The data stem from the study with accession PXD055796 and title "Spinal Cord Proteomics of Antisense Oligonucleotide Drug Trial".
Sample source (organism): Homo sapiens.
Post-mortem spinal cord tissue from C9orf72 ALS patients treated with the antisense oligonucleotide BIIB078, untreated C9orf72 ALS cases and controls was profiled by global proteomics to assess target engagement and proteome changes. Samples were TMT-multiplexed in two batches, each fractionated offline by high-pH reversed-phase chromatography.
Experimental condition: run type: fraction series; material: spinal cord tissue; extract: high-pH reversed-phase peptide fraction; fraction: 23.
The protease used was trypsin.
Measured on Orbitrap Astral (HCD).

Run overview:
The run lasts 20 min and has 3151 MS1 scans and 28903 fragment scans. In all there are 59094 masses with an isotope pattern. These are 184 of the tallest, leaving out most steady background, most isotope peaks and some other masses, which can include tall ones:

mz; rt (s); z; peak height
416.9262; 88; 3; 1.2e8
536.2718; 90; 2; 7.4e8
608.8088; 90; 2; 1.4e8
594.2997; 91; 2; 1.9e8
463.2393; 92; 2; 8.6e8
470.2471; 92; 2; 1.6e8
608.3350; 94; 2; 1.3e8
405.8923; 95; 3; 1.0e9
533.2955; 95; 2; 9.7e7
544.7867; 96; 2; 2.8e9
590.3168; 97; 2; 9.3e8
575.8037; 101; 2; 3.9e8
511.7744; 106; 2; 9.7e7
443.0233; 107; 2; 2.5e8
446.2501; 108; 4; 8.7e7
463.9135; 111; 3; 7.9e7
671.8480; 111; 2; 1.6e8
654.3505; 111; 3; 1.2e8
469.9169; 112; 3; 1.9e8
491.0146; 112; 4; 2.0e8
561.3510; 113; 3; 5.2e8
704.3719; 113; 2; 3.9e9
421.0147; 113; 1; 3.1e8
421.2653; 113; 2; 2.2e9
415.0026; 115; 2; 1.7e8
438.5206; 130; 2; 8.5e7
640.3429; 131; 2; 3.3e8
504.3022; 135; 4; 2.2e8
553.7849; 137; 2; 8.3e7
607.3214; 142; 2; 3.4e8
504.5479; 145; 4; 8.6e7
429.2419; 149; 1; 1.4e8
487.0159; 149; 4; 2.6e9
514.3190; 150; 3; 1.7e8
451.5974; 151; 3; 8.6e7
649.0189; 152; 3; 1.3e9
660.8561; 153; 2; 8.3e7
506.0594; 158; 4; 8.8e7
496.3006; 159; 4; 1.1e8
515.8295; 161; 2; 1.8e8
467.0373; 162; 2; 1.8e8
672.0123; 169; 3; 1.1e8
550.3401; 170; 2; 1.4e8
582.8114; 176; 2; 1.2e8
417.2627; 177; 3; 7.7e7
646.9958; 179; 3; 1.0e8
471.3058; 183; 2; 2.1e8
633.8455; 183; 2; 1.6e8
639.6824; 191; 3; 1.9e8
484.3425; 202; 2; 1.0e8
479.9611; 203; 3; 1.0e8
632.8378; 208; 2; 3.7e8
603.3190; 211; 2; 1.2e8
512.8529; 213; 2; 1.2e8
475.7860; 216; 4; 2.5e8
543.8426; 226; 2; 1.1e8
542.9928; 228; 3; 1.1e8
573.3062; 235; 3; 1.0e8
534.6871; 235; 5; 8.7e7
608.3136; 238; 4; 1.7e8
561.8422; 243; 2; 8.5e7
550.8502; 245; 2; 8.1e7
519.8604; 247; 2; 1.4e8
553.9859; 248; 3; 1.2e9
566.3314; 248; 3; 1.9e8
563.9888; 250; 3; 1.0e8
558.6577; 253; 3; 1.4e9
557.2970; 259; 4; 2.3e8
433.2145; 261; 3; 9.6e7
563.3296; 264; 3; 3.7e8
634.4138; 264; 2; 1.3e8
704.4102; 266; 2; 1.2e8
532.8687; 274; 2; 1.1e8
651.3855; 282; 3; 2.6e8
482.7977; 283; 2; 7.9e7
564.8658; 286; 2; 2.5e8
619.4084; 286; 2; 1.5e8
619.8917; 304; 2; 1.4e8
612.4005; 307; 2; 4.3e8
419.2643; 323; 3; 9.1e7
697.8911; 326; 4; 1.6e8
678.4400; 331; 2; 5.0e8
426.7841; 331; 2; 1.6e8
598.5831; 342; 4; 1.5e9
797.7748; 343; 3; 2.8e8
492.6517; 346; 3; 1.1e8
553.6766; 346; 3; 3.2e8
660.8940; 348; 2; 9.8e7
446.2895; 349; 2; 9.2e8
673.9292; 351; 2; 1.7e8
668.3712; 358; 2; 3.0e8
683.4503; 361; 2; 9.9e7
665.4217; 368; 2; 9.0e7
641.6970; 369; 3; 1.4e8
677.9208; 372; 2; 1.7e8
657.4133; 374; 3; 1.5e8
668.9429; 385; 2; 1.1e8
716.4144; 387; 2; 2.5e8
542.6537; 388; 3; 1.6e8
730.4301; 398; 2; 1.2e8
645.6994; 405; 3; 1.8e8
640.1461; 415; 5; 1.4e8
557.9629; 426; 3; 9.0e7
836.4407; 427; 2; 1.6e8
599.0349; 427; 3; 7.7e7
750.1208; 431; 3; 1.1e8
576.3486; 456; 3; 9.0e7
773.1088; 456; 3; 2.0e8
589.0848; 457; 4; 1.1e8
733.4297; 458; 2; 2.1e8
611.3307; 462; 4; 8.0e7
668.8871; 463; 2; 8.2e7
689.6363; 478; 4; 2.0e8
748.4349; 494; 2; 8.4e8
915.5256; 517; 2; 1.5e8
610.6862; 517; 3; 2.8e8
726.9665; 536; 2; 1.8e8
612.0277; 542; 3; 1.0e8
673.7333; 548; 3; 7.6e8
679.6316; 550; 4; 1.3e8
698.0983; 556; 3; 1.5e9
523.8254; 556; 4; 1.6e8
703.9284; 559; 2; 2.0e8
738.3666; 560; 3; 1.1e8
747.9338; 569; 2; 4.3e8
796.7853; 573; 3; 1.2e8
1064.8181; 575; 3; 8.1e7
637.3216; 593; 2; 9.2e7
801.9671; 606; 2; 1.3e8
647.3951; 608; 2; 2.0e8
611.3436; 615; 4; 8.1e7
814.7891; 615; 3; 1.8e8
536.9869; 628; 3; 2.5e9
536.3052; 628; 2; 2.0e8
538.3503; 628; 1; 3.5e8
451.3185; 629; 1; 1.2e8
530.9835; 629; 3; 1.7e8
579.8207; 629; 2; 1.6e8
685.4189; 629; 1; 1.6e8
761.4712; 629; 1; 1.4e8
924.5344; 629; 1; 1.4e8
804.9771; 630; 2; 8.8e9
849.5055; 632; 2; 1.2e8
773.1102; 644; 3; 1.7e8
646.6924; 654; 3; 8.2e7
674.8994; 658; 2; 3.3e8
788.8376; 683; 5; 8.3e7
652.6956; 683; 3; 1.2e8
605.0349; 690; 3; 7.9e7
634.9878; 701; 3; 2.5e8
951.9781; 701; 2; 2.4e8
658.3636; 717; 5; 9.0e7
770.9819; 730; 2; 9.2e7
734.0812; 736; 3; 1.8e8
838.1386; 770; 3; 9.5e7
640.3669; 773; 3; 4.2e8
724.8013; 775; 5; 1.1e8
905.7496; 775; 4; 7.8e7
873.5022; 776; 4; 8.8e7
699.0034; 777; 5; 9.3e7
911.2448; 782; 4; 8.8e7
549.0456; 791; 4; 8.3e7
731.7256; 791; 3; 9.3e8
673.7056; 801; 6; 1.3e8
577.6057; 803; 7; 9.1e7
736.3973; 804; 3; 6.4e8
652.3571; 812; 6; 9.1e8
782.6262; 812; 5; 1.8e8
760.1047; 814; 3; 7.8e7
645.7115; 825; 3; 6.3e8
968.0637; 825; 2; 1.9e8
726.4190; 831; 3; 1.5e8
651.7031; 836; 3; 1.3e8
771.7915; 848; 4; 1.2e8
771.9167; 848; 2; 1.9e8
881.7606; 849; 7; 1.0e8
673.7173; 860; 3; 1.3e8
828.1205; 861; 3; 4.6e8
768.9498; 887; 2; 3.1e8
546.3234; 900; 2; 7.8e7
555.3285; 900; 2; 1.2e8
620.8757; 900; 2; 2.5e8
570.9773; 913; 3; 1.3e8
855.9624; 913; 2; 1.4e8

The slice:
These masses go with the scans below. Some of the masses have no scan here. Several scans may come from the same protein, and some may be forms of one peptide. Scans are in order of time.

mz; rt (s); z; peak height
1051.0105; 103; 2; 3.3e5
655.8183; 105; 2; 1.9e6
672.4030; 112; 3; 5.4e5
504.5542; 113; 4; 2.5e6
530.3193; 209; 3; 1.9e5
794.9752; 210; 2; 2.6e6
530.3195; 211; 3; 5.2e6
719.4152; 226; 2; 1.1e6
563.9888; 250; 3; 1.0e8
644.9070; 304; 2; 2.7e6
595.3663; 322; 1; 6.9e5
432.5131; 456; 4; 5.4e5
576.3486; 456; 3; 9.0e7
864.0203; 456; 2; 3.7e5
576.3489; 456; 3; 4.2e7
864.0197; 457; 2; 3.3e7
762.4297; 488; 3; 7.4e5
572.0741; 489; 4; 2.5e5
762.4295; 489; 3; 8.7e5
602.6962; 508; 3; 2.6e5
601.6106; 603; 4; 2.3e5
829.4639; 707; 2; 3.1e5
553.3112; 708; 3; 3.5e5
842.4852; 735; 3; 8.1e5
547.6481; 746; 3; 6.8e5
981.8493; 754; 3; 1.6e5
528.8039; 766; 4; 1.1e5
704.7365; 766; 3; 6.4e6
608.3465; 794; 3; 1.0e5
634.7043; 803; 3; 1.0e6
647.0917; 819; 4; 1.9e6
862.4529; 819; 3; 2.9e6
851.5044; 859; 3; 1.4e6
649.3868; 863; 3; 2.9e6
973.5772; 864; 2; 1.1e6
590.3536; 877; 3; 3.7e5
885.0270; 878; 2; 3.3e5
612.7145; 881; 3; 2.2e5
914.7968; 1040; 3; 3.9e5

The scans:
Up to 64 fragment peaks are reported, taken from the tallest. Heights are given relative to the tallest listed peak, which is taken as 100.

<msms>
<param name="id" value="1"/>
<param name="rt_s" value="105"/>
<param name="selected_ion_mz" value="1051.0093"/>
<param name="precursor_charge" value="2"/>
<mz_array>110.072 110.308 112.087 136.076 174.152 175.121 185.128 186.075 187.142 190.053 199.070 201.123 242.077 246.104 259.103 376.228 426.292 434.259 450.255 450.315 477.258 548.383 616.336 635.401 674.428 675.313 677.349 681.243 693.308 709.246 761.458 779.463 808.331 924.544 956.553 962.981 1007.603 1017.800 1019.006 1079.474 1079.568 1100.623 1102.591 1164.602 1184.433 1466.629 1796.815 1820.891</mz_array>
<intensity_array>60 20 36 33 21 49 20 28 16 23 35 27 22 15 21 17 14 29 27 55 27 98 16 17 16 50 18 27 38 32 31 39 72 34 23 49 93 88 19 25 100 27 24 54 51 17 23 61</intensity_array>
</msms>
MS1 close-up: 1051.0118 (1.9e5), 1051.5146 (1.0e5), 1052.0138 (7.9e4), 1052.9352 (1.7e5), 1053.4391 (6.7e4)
Fragment annotation:
1079.568: y8
548.383: y2
779.463: y5
761.458: y5-H2O
477.258: b2
1079.474: b8
677.349: b4
635.401: y3
1466.629: b12
Top hit: [+304.2071]-GDEASEEGQN[+0.9840]GSSPK[+304.2071] (confidence 55%)
From: Isoform 2 of Alpha-adducin (ADD1, P35611-2) (or a close relative), if the peptide is right

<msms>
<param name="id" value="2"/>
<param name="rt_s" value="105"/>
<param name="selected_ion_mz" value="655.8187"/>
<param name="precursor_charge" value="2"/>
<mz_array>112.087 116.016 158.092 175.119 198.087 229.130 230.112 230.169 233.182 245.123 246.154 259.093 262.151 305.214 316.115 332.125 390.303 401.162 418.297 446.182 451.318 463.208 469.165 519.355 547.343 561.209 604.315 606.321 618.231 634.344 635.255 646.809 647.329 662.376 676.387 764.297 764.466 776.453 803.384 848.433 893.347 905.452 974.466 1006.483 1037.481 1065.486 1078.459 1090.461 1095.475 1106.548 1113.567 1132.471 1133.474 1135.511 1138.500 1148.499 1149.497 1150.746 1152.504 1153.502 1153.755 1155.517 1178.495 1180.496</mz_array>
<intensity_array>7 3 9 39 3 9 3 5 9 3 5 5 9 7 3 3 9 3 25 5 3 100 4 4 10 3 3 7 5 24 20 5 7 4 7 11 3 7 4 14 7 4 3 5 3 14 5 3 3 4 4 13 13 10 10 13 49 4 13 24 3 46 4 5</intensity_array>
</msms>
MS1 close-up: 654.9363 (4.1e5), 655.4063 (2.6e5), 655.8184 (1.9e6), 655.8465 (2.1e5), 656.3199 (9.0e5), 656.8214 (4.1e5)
Fragment annotation:
463.208: y4
175.119: y1
418.297: b1
635.255: y6
848.433: b5
1065.486: b7
764.297: y7
547.343: b2
229.130: y2-NH3
158.092: y1-NH3
390.303: a1
676.387: b3
112.087: Imm-R-NH3
893.347: y8
305.214: tag ion
246.154: y2
446.182: y4-NH3
646.809: precursor-H2O²⁺
618.231: y6-NH3
259.093: internal-EE
905.452: b6
561.209: y5-NH3
316.115: internal-EEG
Top hit: [+304.2071]-LEEGDGC[+57.0215]AR (confidence 99%)
From: Isoform 2 of Alpha-adducin (ADD1, P35611-2) (or a close relative)

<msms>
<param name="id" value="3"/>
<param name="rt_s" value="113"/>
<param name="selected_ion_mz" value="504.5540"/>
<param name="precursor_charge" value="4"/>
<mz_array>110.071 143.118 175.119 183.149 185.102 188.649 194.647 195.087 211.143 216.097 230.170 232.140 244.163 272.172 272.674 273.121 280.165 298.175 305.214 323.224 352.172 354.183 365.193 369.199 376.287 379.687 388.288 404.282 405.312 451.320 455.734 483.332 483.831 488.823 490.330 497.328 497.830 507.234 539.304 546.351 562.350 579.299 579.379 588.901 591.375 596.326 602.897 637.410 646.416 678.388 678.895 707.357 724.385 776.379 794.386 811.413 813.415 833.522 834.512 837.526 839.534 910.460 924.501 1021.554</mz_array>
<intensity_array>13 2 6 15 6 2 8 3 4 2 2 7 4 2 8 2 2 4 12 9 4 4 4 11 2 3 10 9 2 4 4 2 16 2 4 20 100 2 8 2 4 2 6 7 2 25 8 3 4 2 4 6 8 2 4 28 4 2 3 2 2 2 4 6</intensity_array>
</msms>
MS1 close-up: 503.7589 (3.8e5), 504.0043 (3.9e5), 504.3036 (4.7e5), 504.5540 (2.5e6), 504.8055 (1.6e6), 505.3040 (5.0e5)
Fragment annotation:
497.830: b4²⁺
811.413: y8
596.326: y6
183.149: internal-PI-CO
110.071: Imm-H
305.214: tag ion
369.199: y3
404.282: b1
602.897: b6²⁺
539.304: y5
724.385: y7
232.140: y2
185.102: y3²⁺
1021.554: y10
707.357: y7-NH3
175.119: y1
794.386: y8-NH3
354.183: y7-NH3²⁺
490.330: internal-GK[+304.2071]
562.350: b3
646.416: b7²⁺
211.143: internal-PI
924.501: y9
298.175: internal-PIS
352.172: y3-NH3
365.193: internal-GGIH
195.087: internal-HG
637.410: b7-H2O²⁺
546.351: b5²⁺
273.121: internal-SQG
376.287: a1
216.097: internal-SQ
591.375: internal-TGK[+304.2071]
488.823: b4-H2O²⁺
579.299: y6-NH3
280.165: internal-PIS-H2O
Top hit: [+304.2071]-VTGK[+304.2071]PISQGGIHGR (confidence 99%)
From: Glutamate dehydrogenase 2, mitochondrial (GLUD2, P49448) (or a close relative)

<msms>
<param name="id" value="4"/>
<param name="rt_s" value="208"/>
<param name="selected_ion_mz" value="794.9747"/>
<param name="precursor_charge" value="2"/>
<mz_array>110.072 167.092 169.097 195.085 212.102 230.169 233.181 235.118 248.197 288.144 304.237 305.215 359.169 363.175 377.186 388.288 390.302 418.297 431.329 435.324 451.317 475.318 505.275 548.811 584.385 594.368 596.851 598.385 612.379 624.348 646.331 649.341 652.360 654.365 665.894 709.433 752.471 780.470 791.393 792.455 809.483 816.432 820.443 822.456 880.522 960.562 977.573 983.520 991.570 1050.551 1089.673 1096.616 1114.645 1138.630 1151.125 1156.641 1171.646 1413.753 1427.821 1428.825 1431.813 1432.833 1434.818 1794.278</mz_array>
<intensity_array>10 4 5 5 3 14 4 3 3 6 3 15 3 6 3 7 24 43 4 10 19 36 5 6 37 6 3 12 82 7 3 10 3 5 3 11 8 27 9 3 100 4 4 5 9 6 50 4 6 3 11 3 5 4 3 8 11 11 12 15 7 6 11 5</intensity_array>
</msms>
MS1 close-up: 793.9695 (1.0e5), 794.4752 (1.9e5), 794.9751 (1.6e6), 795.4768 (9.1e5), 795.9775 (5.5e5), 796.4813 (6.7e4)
Fragment annotation:
809.483: y4
612.379: b3
977.573: y6
418.297: b1
584.385: a3
475.318: b2
780.470: b5
390.302: a1
451.317: y1
305.215: tag ion
598.385: y2
709.433: b4
1171.646: y8
110.072: Imm-H
880.522: y5
752.471: a5
960.562: y6-NH3
363.175: internal-GHPA
594.368: b3-H2O
991.570: b7
195.085: internal-GH
1114.645: y7
169.097: internal-PA
1138.630: b8
167.092: internal-GH-CO
235.118: internal-HP
792.455: y4-NH3
212.102: internal-PN
359.169: internal-PNF
Top hit: [+304.2071]-IGHPAPNFK[+304.2071] (confidence 99%)
From: Peroxiredoxin-1 (PRDX1, Q06830)

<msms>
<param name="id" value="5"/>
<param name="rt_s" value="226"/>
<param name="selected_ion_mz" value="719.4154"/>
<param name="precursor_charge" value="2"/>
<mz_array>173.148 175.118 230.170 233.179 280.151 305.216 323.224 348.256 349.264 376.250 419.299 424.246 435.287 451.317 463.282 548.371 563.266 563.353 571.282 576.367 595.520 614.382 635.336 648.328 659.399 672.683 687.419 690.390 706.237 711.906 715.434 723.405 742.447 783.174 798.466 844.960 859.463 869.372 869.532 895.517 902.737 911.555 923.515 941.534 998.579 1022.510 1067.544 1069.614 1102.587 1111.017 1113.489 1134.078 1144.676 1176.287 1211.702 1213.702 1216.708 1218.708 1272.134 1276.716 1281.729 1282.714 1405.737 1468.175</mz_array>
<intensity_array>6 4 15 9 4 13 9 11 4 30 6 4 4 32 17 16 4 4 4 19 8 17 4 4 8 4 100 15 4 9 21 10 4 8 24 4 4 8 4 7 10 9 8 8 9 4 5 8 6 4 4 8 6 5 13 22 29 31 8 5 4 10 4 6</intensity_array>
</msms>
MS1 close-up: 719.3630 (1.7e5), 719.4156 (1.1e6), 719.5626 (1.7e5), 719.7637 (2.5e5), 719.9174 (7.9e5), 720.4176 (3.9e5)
Fragment annotation:
687.419: precursor-CH4SO²⁺
451.317: y1
376.250: b1
798.466: y4-CH4SO
715.434: y3
576.367: b3
463.282: b2
614.382: y2
548.371: a3
305.216: tag ion
348.256: a1
723.405: b4
911.555: y5-CH4SO
998.579: y6-CH4SO
659.399: b4-CH4SO
923.515: b6-CH4SO
435.287: a2
Top hit: [+304.2071]-ASLM[+15.9949]TYK[+304.2071] (confidence 99%)
From: Glutamate dehydrogenase 2, mitochondrial (GLUD2, P49448) (or a close relative)

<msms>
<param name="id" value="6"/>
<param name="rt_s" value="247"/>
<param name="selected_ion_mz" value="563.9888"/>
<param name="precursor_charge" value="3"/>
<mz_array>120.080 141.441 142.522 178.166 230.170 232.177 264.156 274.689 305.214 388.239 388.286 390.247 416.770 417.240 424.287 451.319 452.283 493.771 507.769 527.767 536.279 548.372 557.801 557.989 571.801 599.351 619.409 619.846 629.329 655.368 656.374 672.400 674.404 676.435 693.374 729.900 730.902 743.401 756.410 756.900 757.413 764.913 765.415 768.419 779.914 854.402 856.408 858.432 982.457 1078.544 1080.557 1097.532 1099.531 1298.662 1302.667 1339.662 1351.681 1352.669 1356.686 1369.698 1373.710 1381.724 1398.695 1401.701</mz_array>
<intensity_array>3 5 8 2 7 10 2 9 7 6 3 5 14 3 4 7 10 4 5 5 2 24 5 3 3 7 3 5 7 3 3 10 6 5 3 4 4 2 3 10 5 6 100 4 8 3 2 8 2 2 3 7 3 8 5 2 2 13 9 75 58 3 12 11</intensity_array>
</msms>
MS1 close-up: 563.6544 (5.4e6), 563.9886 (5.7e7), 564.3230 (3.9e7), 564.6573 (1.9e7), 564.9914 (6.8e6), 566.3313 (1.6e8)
Fragment annotation: none made
Top hit: none found

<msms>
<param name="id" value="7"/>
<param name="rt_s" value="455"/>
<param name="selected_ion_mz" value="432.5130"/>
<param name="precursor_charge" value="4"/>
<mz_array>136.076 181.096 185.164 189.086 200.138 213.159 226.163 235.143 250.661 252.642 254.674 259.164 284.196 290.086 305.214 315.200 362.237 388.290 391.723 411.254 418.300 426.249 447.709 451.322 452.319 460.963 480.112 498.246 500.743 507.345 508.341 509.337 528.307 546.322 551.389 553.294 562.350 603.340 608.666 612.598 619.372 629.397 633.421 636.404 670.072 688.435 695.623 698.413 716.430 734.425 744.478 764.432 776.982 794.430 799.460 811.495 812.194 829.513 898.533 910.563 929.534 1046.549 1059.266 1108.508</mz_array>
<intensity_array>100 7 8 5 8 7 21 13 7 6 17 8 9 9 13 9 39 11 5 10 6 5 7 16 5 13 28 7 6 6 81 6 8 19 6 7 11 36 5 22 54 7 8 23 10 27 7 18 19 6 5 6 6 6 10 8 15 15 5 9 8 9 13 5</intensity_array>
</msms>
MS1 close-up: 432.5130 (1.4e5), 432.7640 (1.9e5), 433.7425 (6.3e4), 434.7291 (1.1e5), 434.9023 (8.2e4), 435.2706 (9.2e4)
Fragment annotation:
136.076: Imm-Y
508.341: y2
619.372: y3-NH3
362.237: b1
603.340: b4
688.435: a5
636.404: y3
226.163: y1²⁺
546.322: b3
716.430: b5
698.413: b5-H2O
254.674: y2²⁺
451.322: y1
829.513: b6
305.214: tag ion
799.460: y4
910.563: b7-H2O
284.196: internal-GLL
185.164: internal-LV-CO
811.495: b6-H2O
528.307: b3-H2O
213.159: internal-LV
898.533: y5
391.723: y4-NH3²⁺
Top hit: [+304.2071]-GPSGLLVYQGK[+304.2071] (confidence 99%)
From: NADH-cytochrome b5 reductase 3 (CYB5R3, P00387)

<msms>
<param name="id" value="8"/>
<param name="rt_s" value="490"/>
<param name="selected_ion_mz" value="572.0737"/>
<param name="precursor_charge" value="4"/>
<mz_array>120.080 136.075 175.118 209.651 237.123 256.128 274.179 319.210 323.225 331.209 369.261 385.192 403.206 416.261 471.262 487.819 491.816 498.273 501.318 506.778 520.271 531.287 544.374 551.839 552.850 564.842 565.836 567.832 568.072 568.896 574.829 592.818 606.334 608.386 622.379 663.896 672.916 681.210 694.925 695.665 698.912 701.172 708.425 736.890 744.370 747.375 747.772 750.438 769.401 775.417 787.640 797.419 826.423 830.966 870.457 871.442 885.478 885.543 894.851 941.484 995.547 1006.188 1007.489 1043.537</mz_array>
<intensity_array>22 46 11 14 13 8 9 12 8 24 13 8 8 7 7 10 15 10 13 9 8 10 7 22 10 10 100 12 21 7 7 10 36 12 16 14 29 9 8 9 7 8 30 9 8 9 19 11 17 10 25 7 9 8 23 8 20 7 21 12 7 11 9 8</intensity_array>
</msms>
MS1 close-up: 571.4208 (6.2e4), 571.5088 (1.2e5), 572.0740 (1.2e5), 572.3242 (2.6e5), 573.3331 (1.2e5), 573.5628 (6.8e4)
Fragment annotation:
565.836: b4²⁺
136.075: Imm-Y
606.334: y5
708.425: b7²⁺
672.916: b6²⁺
331.209: y3
870.457: y7
120.080: Imm-F
769.401: y6
622.379: b5²⁺
663.896: b6-H2O²⁺
501.318: b3²⁺
369.261: b1²⁺
941.484: y8
750.438: b8-NH3²⁺
175.118: y1
Top hit: [+304.2071]-K[+304.2071]YTEITATYFQGVR (confidence 99%)
From: Glycogen debranching enzyme (AGL, P35573)

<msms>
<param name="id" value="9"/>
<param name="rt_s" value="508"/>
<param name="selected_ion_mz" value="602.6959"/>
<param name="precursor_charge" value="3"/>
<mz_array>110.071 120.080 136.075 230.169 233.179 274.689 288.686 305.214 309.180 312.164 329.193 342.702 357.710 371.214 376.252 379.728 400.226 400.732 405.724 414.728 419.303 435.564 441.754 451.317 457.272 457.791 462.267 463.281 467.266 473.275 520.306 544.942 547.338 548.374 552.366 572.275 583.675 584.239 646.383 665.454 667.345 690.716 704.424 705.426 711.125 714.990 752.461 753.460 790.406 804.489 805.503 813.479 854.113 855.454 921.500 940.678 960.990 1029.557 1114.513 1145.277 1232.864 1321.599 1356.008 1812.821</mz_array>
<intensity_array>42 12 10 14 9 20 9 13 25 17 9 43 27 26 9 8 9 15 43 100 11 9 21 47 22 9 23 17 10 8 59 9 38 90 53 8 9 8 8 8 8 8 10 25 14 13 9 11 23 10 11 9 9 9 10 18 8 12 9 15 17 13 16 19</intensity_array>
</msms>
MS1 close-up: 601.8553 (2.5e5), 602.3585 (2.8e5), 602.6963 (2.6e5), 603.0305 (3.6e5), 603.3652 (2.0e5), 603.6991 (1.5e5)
Fragment annotation:
414.728: b5²⁺
548.374: y2
451.317: y1
405.724: b5-H2O²⁺
342.702: b3²⁺
110.071: Imm-H
547.338: b2
371.214: b4²⁺
462.267: b6-H2O²⁺
274.689: y2²⁺
305.214: tag ion
120.080: Imm-F
752.461: y4
Top hit: [+304.2071]-LQ[+0.9840]HGSILGFPK[+304.2071] (confidence 95%)
From: Glutamate dehydrogenase 2, mitochondrial (GLUD2, P49448) (or a close relative)

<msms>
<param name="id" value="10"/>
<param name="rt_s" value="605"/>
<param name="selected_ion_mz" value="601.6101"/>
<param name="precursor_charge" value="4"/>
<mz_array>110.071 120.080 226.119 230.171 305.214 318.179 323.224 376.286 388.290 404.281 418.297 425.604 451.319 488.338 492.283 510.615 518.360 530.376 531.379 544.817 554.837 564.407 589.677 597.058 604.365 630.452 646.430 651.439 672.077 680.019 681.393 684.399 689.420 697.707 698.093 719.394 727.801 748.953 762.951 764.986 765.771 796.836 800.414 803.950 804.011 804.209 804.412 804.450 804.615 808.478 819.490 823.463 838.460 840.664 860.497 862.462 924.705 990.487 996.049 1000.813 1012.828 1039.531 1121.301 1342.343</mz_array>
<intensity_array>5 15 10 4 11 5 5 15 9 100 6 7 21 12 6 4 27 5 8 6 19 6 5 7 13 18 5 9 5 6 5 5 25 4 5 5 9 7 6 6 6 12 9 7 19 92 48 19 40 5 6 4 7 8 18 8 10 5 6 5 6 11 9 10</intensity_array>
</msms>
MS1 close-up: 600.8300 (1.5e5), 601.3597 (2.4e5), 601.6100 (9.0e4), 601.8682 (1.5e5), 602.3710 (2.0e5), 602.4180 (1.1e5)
Fragment annotation:
689.420: b7²⁺
451.319: y1
554.837: b4²⁺
120.080: Imm-F
604.365: b5²⁺
305.214: tag ion
762.951: b8²⁺
819.490: b9²⁺
Top hit: [+304.2071]-K[+304.2071]QQDVLGFLEANK[+304.2071] via the M+1 peak (confidence 75%)
From: Adapter SH3BGRL (SH3BGRL, O75368), if the peptide is right

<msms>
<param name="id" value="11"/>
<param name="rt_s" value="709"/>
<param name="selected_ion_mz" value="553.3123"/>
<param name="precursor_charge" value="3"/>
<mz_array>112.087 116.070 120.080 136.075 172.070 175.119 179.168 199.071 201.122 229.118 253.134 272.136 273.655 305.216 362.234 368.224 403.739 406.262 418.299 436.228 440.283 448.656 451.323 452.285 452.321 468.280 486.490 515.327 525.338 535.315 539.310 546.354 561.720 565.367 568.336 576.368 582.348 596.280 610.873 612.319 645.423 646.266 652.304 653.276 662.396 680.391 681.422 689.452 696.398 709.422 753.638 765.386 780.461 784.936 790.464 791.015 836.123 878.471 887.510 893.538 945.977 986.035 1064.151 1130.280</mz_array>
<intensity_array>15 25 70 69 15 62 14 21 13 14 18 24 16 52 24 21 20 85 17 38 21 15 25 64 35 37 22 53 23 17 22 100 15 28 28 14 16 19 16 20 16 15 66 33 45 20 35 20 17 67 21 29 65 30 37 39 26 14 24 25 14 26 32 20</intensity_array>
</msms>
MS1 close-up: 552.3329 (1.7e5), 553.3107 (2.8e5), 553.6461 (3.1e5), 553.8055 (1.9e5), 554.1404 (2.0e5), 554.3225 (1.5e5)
Fragment annotation:
120.080: Imm-F
452.285: b1
175.119: y1
515.327: y4
305.216: tag ion
662.396: y5
790.464: y6
565.367: b2
272.136: y2-NH3
680.391: b3
112.087: Imm-R-NH3
Top hit: [+304.2071]-FIDTSQFILNR (confidence 90%)
From: Mitochondrial import inner membrane translocase subunit Tim8 A (TIMM8A, O60220)

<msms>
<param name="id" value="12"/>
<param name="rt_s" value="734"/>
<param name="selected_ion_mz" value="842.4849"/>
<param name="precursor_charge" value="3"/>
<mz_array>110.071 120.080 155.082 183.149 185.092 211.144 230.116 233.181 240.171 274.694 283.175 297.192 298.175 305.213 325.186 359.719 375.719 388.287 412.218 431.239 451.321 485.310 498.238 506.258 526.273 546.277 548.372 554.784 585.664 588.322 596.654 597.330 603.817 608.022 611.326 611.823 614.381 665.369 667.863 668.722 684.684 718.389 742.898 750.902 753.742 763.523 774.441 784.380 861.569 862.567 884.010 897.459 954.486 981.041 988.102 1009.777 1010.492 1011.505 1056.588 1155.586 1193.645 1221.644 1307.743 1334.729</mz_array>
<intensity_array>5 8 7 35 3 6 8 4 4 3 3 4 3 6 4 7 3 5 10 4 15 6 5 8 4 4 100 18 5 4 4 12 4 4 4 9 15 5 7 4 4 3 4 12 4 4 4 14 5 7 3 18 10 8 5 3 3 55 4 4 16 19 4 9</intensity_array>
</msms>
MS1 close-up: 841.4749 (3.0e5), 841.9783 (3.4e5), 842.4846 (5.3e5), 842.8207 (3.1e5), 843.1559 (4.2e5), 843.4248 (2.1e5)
Fragment annotation:
548.372: y2
1011.505: b8
183.149: internal-PI-CO
1221.644: b10
897.459: b6
1193.645: a10
451.321: y1
784.380: b5
954.486: b7
1334.729: b11
155.082: internal-GP
305.213: tag ion
211.144: internal-PI
861.569: y5
325.186: internal-LGGP
274.694: y2²⁺
Top hit: [+304.2071]-GSYGDLGGPIITTQVTIPK[+304.2071] (confidence 99%)
From: Heterogeneous nuclear ribonucleoprotein K (HNRNPK, P61978)

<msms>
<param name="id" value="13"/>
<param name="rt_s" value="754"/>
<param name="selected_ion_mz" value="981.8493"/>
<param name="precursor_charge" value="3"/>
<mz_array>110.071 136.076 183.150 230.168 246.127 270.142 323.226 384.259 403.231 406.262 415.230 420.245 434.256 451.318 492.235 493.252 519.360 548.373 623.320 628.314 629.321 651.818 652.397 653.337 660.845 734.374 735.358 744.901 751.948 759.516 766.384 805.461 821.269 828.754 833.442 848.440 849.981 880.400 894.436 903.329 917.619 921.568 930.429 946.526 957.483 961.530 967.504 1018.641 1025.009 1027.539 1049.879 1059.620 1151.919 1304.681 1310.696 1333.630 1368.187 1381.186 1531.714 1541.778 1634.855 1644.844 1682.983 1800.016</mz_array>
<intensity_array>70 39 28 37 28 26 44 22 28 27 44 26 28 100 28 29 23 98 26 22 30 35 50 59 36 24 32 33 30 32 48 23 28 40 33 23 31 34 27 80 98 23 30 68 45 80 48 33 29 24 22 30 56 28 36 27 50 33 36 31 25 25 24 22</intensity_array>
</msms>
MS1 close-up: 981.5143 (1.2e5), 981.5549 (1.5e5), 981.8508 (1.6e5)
Fragment annotation:
451.318: y1
110.071: Imm-H
946.526: b5
652.397: y3
136.076: Imm-Y
833.442: b4
434.256: b1
406.262: a1
734.374: b3
Top hit: [+304.2071]-EWNVIC[+57.0215]ITDVVYNHTAANSK[+304.2071] via the M+1 peak (confidence 65%)
From: Glycogen debranching enzyme (AGL, P35573), if the peptide is right

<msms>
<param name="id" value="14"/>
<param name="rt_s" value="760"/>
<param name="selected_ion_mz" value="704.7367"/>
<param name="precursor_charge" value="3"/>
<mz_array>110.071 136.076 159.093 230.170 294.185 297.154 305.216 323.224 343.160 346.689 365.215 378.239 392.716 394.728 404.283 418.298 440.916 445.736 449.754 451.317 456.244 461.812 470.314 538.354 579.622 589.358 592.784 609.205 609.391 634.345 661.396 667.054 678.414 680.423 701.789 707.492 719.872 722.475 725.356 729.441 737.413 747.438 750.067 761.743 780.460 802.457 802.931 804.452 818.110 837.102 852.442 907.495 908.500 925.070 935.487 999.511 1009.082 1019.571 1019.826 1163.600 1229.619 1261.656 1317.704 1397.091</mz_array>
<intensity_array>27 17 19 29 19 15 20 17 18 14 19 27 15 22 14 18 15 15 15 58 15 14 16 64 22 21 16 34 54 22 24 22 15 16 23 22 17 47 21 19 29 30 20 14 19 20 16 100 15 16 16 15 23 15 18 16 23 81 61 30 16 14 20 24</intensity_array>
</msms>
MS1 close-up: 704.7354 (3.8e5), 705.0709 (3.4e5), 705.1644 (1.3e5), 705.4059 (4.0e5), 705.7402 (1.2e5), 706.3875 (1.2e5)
Fragment annotation:
804.452: b6
538.354: y2
451.317: y1
609.391: y3
722.475: y4
747.438: b5
1163.600: b9
589.358: b3
305.216: tag ion
935.487: b7
343.160: internal-LDN
418.298: b1
907.495: a7
456.244: internal-LDNI
Top hit: [+304.2071]-IGNTGGMLDNILASK[+304.2071] (confidence 99%)
From: ATP-citrate synthase (ACLY, P53396)

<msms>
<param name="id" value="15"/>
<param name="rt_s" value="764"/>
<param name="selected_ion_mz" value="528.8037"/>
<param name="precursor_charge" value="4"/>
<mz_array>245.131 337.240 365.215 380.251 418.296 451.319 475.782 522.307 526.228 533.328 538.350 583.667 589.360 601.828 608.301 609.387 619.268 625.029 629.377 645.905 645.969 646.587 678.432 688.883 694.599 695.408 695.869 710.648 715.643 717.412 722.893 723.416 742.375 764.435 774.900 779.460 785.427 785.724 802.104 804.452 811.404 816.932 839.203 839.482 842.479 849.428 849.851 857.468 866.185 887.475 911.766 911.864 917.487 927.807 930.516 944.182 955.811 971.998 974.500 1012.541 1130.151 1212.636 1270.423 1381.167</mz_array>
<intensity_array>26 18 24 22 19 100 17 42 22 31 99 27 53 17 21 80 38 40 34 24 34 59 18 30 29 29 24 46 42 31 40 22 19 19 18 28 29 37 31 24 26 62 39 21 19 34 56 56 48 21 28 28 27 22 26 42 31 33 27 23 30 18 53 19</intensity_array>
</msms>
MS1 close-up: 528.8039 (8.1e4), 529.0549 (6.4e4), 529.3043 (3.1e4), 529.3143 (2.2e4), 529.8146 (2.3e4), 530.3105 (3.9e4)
The same neutral mass as scan 14, in a different charge state and at about the same time. Shared peaks include scan 14's b1, b3, b6, y1, y2 and y3.
Fragment annotation:
451.319: y1
538.350: y2
609.387: y3
589.360: b3
917.487: b7-H2O
804.452: b6
418.296: b1
Top hit: [+304.2071]-IGNTGGMLDNILASK[+304.2071] (confidence 90%)
From: ATP-citrate synthase (ACLY, P53396)

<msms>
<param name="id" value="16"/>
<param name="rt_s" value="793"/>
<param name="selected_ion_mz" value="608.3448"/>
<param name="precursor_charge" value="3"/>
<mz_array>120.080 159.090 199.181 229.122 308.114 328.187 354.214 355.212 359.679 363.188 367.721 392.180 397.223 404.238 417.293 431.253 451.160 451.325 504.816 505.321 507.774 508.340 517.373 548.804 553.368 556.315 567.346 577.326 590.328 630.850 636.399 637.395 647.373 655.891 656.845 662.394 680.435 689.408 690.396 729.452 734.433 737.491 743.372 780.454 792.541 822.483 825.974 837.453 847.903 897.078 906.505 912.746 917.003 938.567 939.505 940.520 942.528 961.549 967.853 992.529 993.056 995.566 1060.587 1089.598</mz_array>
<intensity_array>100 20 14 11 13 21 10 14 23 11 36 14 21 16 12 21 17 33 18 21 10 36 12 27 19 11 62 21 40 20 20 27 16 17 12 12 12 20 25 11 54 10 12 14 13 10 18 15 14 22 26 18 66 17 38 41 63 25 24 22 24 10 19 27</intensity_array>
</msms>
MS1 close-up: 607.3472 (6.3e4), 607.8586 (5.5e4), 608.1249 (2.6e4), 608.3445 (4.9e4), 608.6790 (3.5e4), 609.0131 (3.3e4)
Fragment annotation:
120.080: Imm-F
942.528: b5
567.346: b2
734.433: y4
367.721: y4²⁺
508.340: y2
451.325: y1
637.395: y3
1089.598: b6
680.435: b3
Top hit: [+304.2071]-VYLFDFPEGK[+304.2071] (confidence 99%)
From: Semaphorin-7A (SEMA7A, O75326)

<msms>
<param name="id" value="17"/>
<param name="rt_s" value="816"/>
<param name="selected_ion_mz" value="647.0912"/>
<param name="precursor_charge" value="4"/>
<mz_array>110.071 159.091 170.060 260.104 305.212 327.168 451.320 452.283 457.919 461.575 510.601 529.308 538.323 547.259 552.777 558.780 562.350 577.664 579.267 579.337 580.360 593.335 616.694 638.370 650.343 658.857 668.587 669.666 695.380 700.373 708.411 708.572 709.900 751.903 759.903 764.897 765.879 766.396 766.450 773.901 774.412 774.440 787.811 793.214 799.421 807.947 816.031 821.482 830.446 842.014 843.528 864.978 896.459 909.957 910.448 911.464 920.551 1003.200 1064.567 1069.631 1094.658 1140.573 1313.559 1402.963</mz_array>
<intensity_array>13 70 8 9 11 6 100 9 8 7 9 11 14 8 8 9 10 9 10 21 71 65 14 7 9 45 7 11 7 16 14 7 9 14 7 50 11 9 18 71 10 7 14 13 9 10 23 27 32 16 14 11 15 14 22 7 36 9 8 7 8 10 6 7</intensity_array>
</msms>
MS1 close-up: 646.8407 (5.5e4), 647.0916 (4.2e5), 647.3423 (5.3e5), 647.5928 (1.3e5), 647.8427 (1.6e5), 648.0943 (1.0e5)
Fragment annotation:
451.320: y1
580.360: y2
773.901: b10²⁺
159.091: Imm-W
593.335: b7²⁺
764.897: b10-H2O²⁺
658.857: b8²⁺
920.551: b5
830.446: b11²⁺
821.482: b4
910.448: b12²⁺
766.450: y3
700.373: b9-H2O²⁺
110.071: Imm-H
529.308: b6²⁺
305.212: tag ion
562.350: y2-H2O
260.104: internal-QM
650.343: b8-NH3²⁺
452.283: b1
Top hit: [+304.2071]-FQQLVHQMTELC[+57.0215]WEK[+304.2071] (confidence 99%)
From: Mitochondrial import inner membrane translocase subunit Tim8 A (TIMM8A, O60220)

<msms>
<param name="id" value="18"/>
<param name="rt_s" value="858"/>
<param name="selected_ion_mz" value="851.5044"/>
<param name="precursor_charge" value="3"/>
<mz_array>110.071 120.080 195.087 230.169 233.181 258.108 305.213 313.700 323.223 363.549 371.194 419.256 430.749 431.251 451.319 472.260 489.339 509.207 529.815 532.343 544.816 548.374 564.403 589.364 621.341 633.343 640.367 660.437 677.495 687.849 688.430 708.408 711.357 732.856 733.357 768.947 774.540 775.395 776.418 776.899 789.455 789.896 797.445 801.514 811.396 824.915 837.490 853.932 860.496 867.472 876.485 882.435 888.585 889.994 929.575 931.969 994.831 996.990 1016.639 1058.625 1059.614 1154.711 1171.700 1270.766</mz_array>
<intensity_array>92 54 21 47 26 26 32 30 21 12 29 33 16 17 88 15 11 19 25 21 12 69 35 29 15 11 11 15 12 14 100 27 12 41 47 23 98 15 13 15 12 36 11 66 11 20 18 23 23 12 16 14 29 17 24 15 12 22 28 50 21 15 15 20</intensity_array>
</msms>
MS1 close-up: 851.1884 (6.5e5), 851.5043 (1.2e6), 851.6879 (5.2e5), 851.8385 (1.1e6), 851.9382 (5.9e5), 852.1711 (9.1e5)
Fragment annotation:
688.430: b4
774.540: y4
110.071: Imm-H
451.319: y1
801.514: b5
1058.625: b7
564.403: y2
419.256: b1
305.213: tag ion
371.194: internal-IQE
888.585: y5
589.364: b3
1016.639: y7
258.108: internal-QE
929.575: b6
768.947: b11²⁺
195.087: internal-HG
532.343: b2
1270.766: b9
889.994: b14²⁺
660.437: a4
1171.700: b8
677.495: y3
797.445: b12²⁺
Top hit: [+304.2071]-NLGVIQELVEHGANPLLK[+304.2071] (confidence 99%)
From: Ankyrin repeat domain-containing protein 16 (ANKRD16, Q6P6B7)

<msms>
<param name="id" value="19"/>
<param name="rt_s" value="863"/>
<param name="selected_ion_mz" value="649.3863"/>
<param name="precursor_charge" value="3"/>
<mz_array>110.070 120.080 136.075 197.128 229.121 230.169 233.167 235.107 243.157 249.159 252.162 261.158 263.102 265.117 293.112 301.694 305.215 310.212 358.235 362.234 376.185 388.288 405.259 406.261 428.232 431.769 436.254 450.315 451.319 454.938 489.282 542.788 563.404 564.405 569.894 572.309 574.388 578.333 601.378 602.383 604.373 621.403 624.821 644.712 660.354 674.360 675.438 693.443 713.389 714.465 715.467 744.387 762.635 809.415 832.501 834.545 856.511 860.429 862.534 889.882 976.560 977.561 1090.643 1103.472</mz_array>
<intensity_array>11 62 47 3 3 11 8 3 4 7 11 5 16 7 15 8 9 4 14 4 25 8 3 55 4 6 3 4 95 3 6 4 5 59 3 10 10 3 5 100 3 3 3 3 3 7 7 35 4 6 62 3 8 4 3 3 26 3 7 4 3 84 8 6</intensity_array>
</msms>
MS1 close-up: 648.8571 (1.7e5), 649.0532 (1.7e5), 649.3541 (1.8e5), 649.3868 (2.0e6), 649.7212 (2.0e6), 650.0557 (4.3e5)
Fragment annotation:
602.383: b3
451.319: y1
977.561: b6
715.467: b4
120.080: Imm-F
564.405: y2
406.261: b1
136.075: Imm-Y
693.443: y3
856.511: y4
376.185: internal-LFD
263.102: internal-FD
293.112: internal-YE
572.309: internal-PVLFD
574.388: a3
305.215: tag ion
1090.643: b7
675.438: y3-H2O
265.117: internal-YE-CO
862.534: b5
261.158: internal-LF
310.212: internal-PVL
235.107: internal-FD-CO
197.128: internal-PV
834.545: a5
Top hit: [+304.2071]-TPVLFDIYEIK[+304.2071] (confidence 99%)
From: Annexin A11 (ANXA11, P50995)

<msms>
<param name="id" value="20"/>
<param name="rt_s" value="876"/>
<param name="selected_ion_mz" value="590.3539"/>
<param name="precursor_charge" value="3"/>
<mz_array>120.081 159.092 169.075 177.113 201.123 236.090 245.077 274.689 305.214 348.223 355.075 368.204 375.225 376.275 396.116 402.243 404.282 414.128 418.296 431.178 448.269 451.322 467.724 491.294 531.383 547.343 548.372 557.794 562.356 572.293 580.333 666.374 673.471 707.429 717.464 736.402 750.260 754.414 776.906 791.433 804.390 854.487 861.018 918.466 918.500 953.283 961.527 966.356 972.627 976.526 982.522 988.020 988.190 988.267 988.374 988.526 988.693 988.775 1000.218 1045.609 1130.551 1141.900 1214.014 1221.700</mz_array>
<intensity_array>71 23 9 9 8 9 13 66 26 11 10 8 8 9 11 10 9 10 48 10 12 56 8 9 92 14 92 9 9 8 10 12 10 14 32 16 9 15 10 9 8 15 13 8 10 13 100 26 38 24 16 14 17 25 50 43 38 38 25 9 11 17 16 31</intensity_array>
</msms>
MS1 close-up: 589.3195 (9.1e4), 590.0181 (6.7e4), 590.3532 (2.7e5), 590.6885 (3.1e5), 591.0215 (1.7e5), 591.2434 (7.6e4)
Fragment annotation:
961.527: b5
548.372: y2
531.383: b2
120.081: Imm-F
274.689: y2²⁺
451.322: y1
418.296: b1
717.464: b3
1221.700: b7
305.214: tag ion
159.092: Imm-W
245.077: internal-ED
348.223: y3²⁺
Top hit: [+304.2071]-IIWEDIFPK[+304.2071] (confidence 99%)
From: Glycogen debranching enzyme (AGL, P35573)

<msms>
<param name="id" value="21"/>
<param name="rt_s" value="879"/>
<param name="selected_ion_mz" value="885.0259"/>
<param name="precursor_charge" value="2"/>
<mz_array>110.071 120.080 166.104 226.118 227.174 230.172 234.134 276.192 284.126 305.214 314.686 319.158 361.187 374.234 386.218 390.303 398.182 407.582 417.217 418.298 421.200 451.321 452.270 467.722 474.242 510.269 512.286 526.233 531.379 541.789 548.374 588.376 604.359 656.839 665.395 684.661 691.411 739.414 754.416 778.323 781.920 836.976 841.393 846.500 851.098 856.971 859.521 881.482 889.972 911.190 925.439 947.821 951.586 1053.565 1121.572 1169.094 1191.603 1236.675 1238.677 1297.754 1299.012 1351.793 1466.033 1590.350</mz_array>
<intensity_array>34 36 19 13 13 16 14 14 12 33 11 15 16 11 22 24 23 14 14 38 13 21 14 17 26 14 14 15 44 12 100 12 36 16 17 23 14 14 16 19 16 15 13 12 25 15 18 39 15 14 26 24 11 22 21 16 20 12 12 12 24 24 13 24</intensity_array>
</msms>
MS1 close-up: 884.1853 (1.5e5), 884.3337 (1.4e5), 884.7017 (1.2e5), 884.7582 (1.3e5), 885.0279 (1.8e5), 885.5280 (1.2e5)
The same neutral mass as scan 20, at another charge and at about the same time. Shared peaks include that scan's b1, b2, y1 and y2.
Fragment annotation:
548.374: y2
531.379: b2
418.298: b1
120.080: Imm-F
305.214: tag ion
390.303: a1
451.321: y1
1238.677: y7
846.500: b4
Top hit: [+304.2071]-IIWEDIFPK[+304.2071] (confidence 98%)
From: Glycogen debranching enzyme (AGL, P35573)

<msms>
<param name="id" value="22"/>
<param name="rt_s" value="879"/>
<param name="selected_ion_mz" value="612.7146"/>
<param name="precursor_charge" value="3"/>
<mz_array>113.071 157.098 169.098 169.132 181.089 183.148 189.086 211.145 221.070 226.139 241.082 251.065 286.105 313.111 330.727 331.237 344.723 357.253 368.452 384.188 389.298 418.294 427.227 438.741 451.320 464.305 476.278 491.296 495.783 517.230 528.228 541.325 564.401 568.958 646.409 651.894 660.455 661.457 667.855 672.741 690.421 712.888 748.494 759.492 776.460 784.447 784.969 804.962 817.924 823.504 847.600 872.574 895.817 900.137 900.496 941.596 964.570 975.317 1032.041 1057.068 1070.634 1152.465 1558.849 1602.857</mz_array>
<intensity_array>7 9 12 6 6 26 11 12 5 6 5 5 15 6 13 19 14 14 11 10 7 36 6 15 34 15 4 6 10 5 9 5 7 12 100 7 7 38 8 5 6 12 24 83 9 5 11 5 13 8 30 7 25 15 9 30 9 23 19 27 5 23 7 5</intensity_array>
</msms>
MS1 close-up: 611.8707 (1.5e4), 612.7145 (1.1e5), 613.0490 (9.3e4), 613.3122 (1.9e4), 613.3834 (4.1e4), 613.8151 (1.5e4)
Fragment annotation:
646.409: b3
759.492: b4
661.457: y3
418.294: b1
451.320: y1
941.596: b6-H2O
183.148: internal-PI-CO
748.494: y4
331.237: y3²⁺
211.145: internal-PI
964.570: y6
564.401: y2
872.574: b5
1070.634: b7-H2O
Top hit: [+304.2071]-ILDLISESPIK[+304.2071] (confidence 99%)
From: Heterogeneous nuclear ribonucleoprotein K (HNRNPK, P61978)

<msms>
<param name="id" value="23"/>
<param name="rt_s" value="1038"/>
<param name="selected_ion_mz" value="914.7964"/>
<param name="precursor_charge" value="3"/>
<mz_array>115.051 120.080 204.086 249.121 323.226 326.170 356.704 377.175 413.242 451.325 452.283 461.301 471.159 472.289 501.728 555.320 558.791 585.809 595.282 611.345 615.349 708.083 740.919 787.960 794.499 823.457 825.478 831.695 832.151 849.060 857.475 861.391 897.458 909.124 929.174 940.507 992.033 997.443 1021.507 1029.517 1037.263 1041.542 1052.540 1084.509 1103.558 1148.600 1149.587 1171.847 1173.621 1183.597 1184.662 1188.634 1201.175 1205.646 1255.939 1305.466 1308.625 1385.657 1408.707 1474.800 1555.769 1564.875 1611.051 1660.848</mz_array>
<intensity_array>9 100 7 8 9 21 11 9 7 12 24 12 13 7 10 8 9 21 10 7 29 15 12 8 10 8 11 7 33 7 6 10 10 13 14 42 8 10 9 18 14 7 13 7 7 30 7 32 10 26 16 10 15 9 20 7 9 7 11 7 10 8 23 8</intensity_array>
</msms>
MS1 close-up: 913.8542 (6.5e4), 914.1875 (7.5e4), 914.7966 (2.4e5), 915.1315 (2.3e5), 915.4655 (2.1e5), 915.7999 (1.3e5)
Fragment annotation:
120.080: Imm-F
940.507: b5
1148.600: y10
615.349: b2
452.283: b1
326.170: internal-PLD
909.124: precursor-NH3³⁺
825.478: b4
1188.634: b7
595.282: y5
1308.625: y11
377.175: y3
Top hit: [+304.2071]-FYPLDFTFVC[+57.0215]PTEIIAFSDR (confidence 90%)
From: Peroxiredoxin-1 (PRDX1, Q06830)

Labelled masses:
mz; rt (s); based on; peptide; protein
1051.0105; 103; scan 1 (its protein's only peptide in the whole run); [+304.2071]-GDEASEEGQN[+0.9840]GSSPK[+304.2071] (uncertain); ADD1 (or a close relative), if the peptide is right (rests on one peptide)
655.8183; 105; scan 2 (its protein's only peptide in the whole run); [+304.2071]-LEEGDGC[+57.0215]AR; ADD1 (or a close relative) (rests on one peptide)
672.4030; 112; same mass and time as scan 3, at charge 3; [+304.2071]-VTGK[+304.2071]PISQGGIHGR; GLUD2 (or a close relative)
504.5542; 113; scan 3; [+304.2071]-VTGK[+304.2071]PISQGGIHGR; GLUD2 (or a close relative)
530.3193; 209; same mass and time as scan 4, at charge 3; [+304.2071]-IGHPAPNFK[+304.2071]; PRDX1
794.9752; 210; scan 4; [+304.2071]-IGHPAPNFK[+304.2071]; PRDX1
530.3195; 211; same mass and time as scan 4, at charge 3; [+304.2071]-IGHPAPNFK[+304.2071]; PRDX1
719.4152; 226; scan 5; [+304.2071]-ASLM[+15.9949]TYK[+304.2071]; GLUD2 (or a close relative)
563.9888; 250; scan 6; unassigned; -
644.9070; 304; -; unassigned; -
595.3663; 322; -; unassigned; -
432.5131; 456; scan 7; [+304.2071]-GPSGLLVYQGK[+304.2071]; CYB5R3
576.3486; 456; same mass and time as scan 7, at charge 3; [+304.2071]-GPSGLLVYQGK[+304.2071]; CYB5R3
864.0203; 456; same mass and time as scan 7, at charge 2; [+304.2071]-GPSGLLVYQGK[+304.2071]; CYB5R3
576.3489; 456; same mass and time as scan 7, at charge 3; [+304.2071]-GPSGLLVYQGK[+304.2071]; CYB5R3
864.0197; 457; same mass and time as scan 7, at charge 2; [+304.2071]-GPSGLLVYQGK[+304.2071]; CYB5R3
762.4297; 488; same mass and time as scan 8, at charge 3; [+304.2071]-K[+304.2071]YTEITATYFQGVR; AGL
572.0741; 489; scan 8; [+304.2071]-K[+304.2071]YTEITATYFQGVR; AGL
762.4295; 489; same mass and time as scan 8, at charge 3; [+304.2071]-K[+304.2071]YTEITATYFQGVR; AGL
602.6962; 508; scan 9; [+304.2071]-LQ[+0.9840]HGSILGFPK[+304.2071]; GLUD2 (or a close relative)
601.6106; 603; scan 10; [+304.2071]-K[+304.2071]QQDVLGFLEANK[+304.2071] via the M+1 peak (uncertain); SH3BGRL, if the peptide is right
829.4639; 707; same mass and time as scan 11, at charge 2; [+304.2071]-FIDTSQFILNR; TIMM8A
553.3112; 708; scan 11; [+304.2071]-FIDTSQFILNR; TIMM8A
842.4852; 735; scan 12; [+304.2071]-GSYGDLGGPIITTQVTIPK[+304.2071]; HNRNPK
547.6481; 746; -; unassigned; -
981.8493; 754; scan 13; [+304.2071]-EWNVIC[+57.0215]ITDVVYNHTAANSK[+304.2071] via the M+1 peak (uncertain); AGL, if the peptide is right
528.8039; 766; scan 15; [+304.2071]-IGNTGGMLDNILASK[+304.2071]; ACLY
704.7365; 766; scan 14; [+304.2071]-IGNTGGMLDNILASK[+304.2071]; ACLY
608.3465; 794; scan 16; [+304.2071]-VYLFDFPEGK[+304.2071]; SEMA7A
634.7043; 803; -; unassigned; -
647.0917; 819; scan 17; [+304.2071]-FQQLVHQMTELC[+57.0215]WEK[+304.2071]; TIMM8A
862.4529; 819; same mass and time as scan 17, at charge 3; [+304.2071]-FQQLVHQMTELC[+57.0215]WEK[+304.2071]; TIMM8A
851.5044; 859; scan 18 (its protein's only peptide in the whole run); [+304.2071]-NLGVIQELVEHGANPLLK[+304.2071]; ANKRD16 (rests on one peptide)
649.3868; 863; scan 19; [+304.2071]-TPVLFDIYEIK[+304.2071]; ANXA11
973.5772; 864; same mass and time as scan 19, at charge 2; [+304.2071]-TPVLFDIYEIK[+304.2071]; ANXA11
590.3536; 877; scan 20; [+304.2071]-IIWEDIFPK[+304.2071]; AGL
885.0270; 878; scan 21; [+304.2071]-IIWEDIFPK[+304.2071]; AGL
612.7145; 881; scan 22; [+304.2071]-ILDLISESPIK[+304.2071]; HNRNPK
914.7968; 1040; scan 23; [+304.2071]-FYPLDFTFVC[+57.0215]PTEIIAFSDR; PRDX1

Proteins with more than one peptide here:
- Scans 3, 5 and 9: 3 peptides of Glutamate dehydrogenase 2, mitochondrial (GLUD2, P49448). These scans cover residues 165-171, 255-268 and 353-363 of its 558 residues. Each could also come from a close relative.
- Scans 4 and 23: 2 peptides of Peroxiredoxin-1 (PRDX1, Q06830). These scans cover residues 8-16 and 43-62 of its 199 residues.
- Scans 8, 20 and 21: 2 peptides of Glycogen debranching enzyme (AGL, P35573). These scans cover residues 287-295 and 511-524 of its 1532 residues. Scan 13 may belong here too.
- Scans 11 and 17: 2 peptides of Mitochondrial import inner membrane translocase subunit Tim8 A (TIMM8A, O60220). These scans cover residues 32-46 and 70-80 of its 97 residues.
- Scans 12 and 22: 2 peptides of Heterogeneous nuclear ribonucleoprotein K (HNRNPK, P61978). These scans cover residues 209-219 and 378-396 of its 463 residues.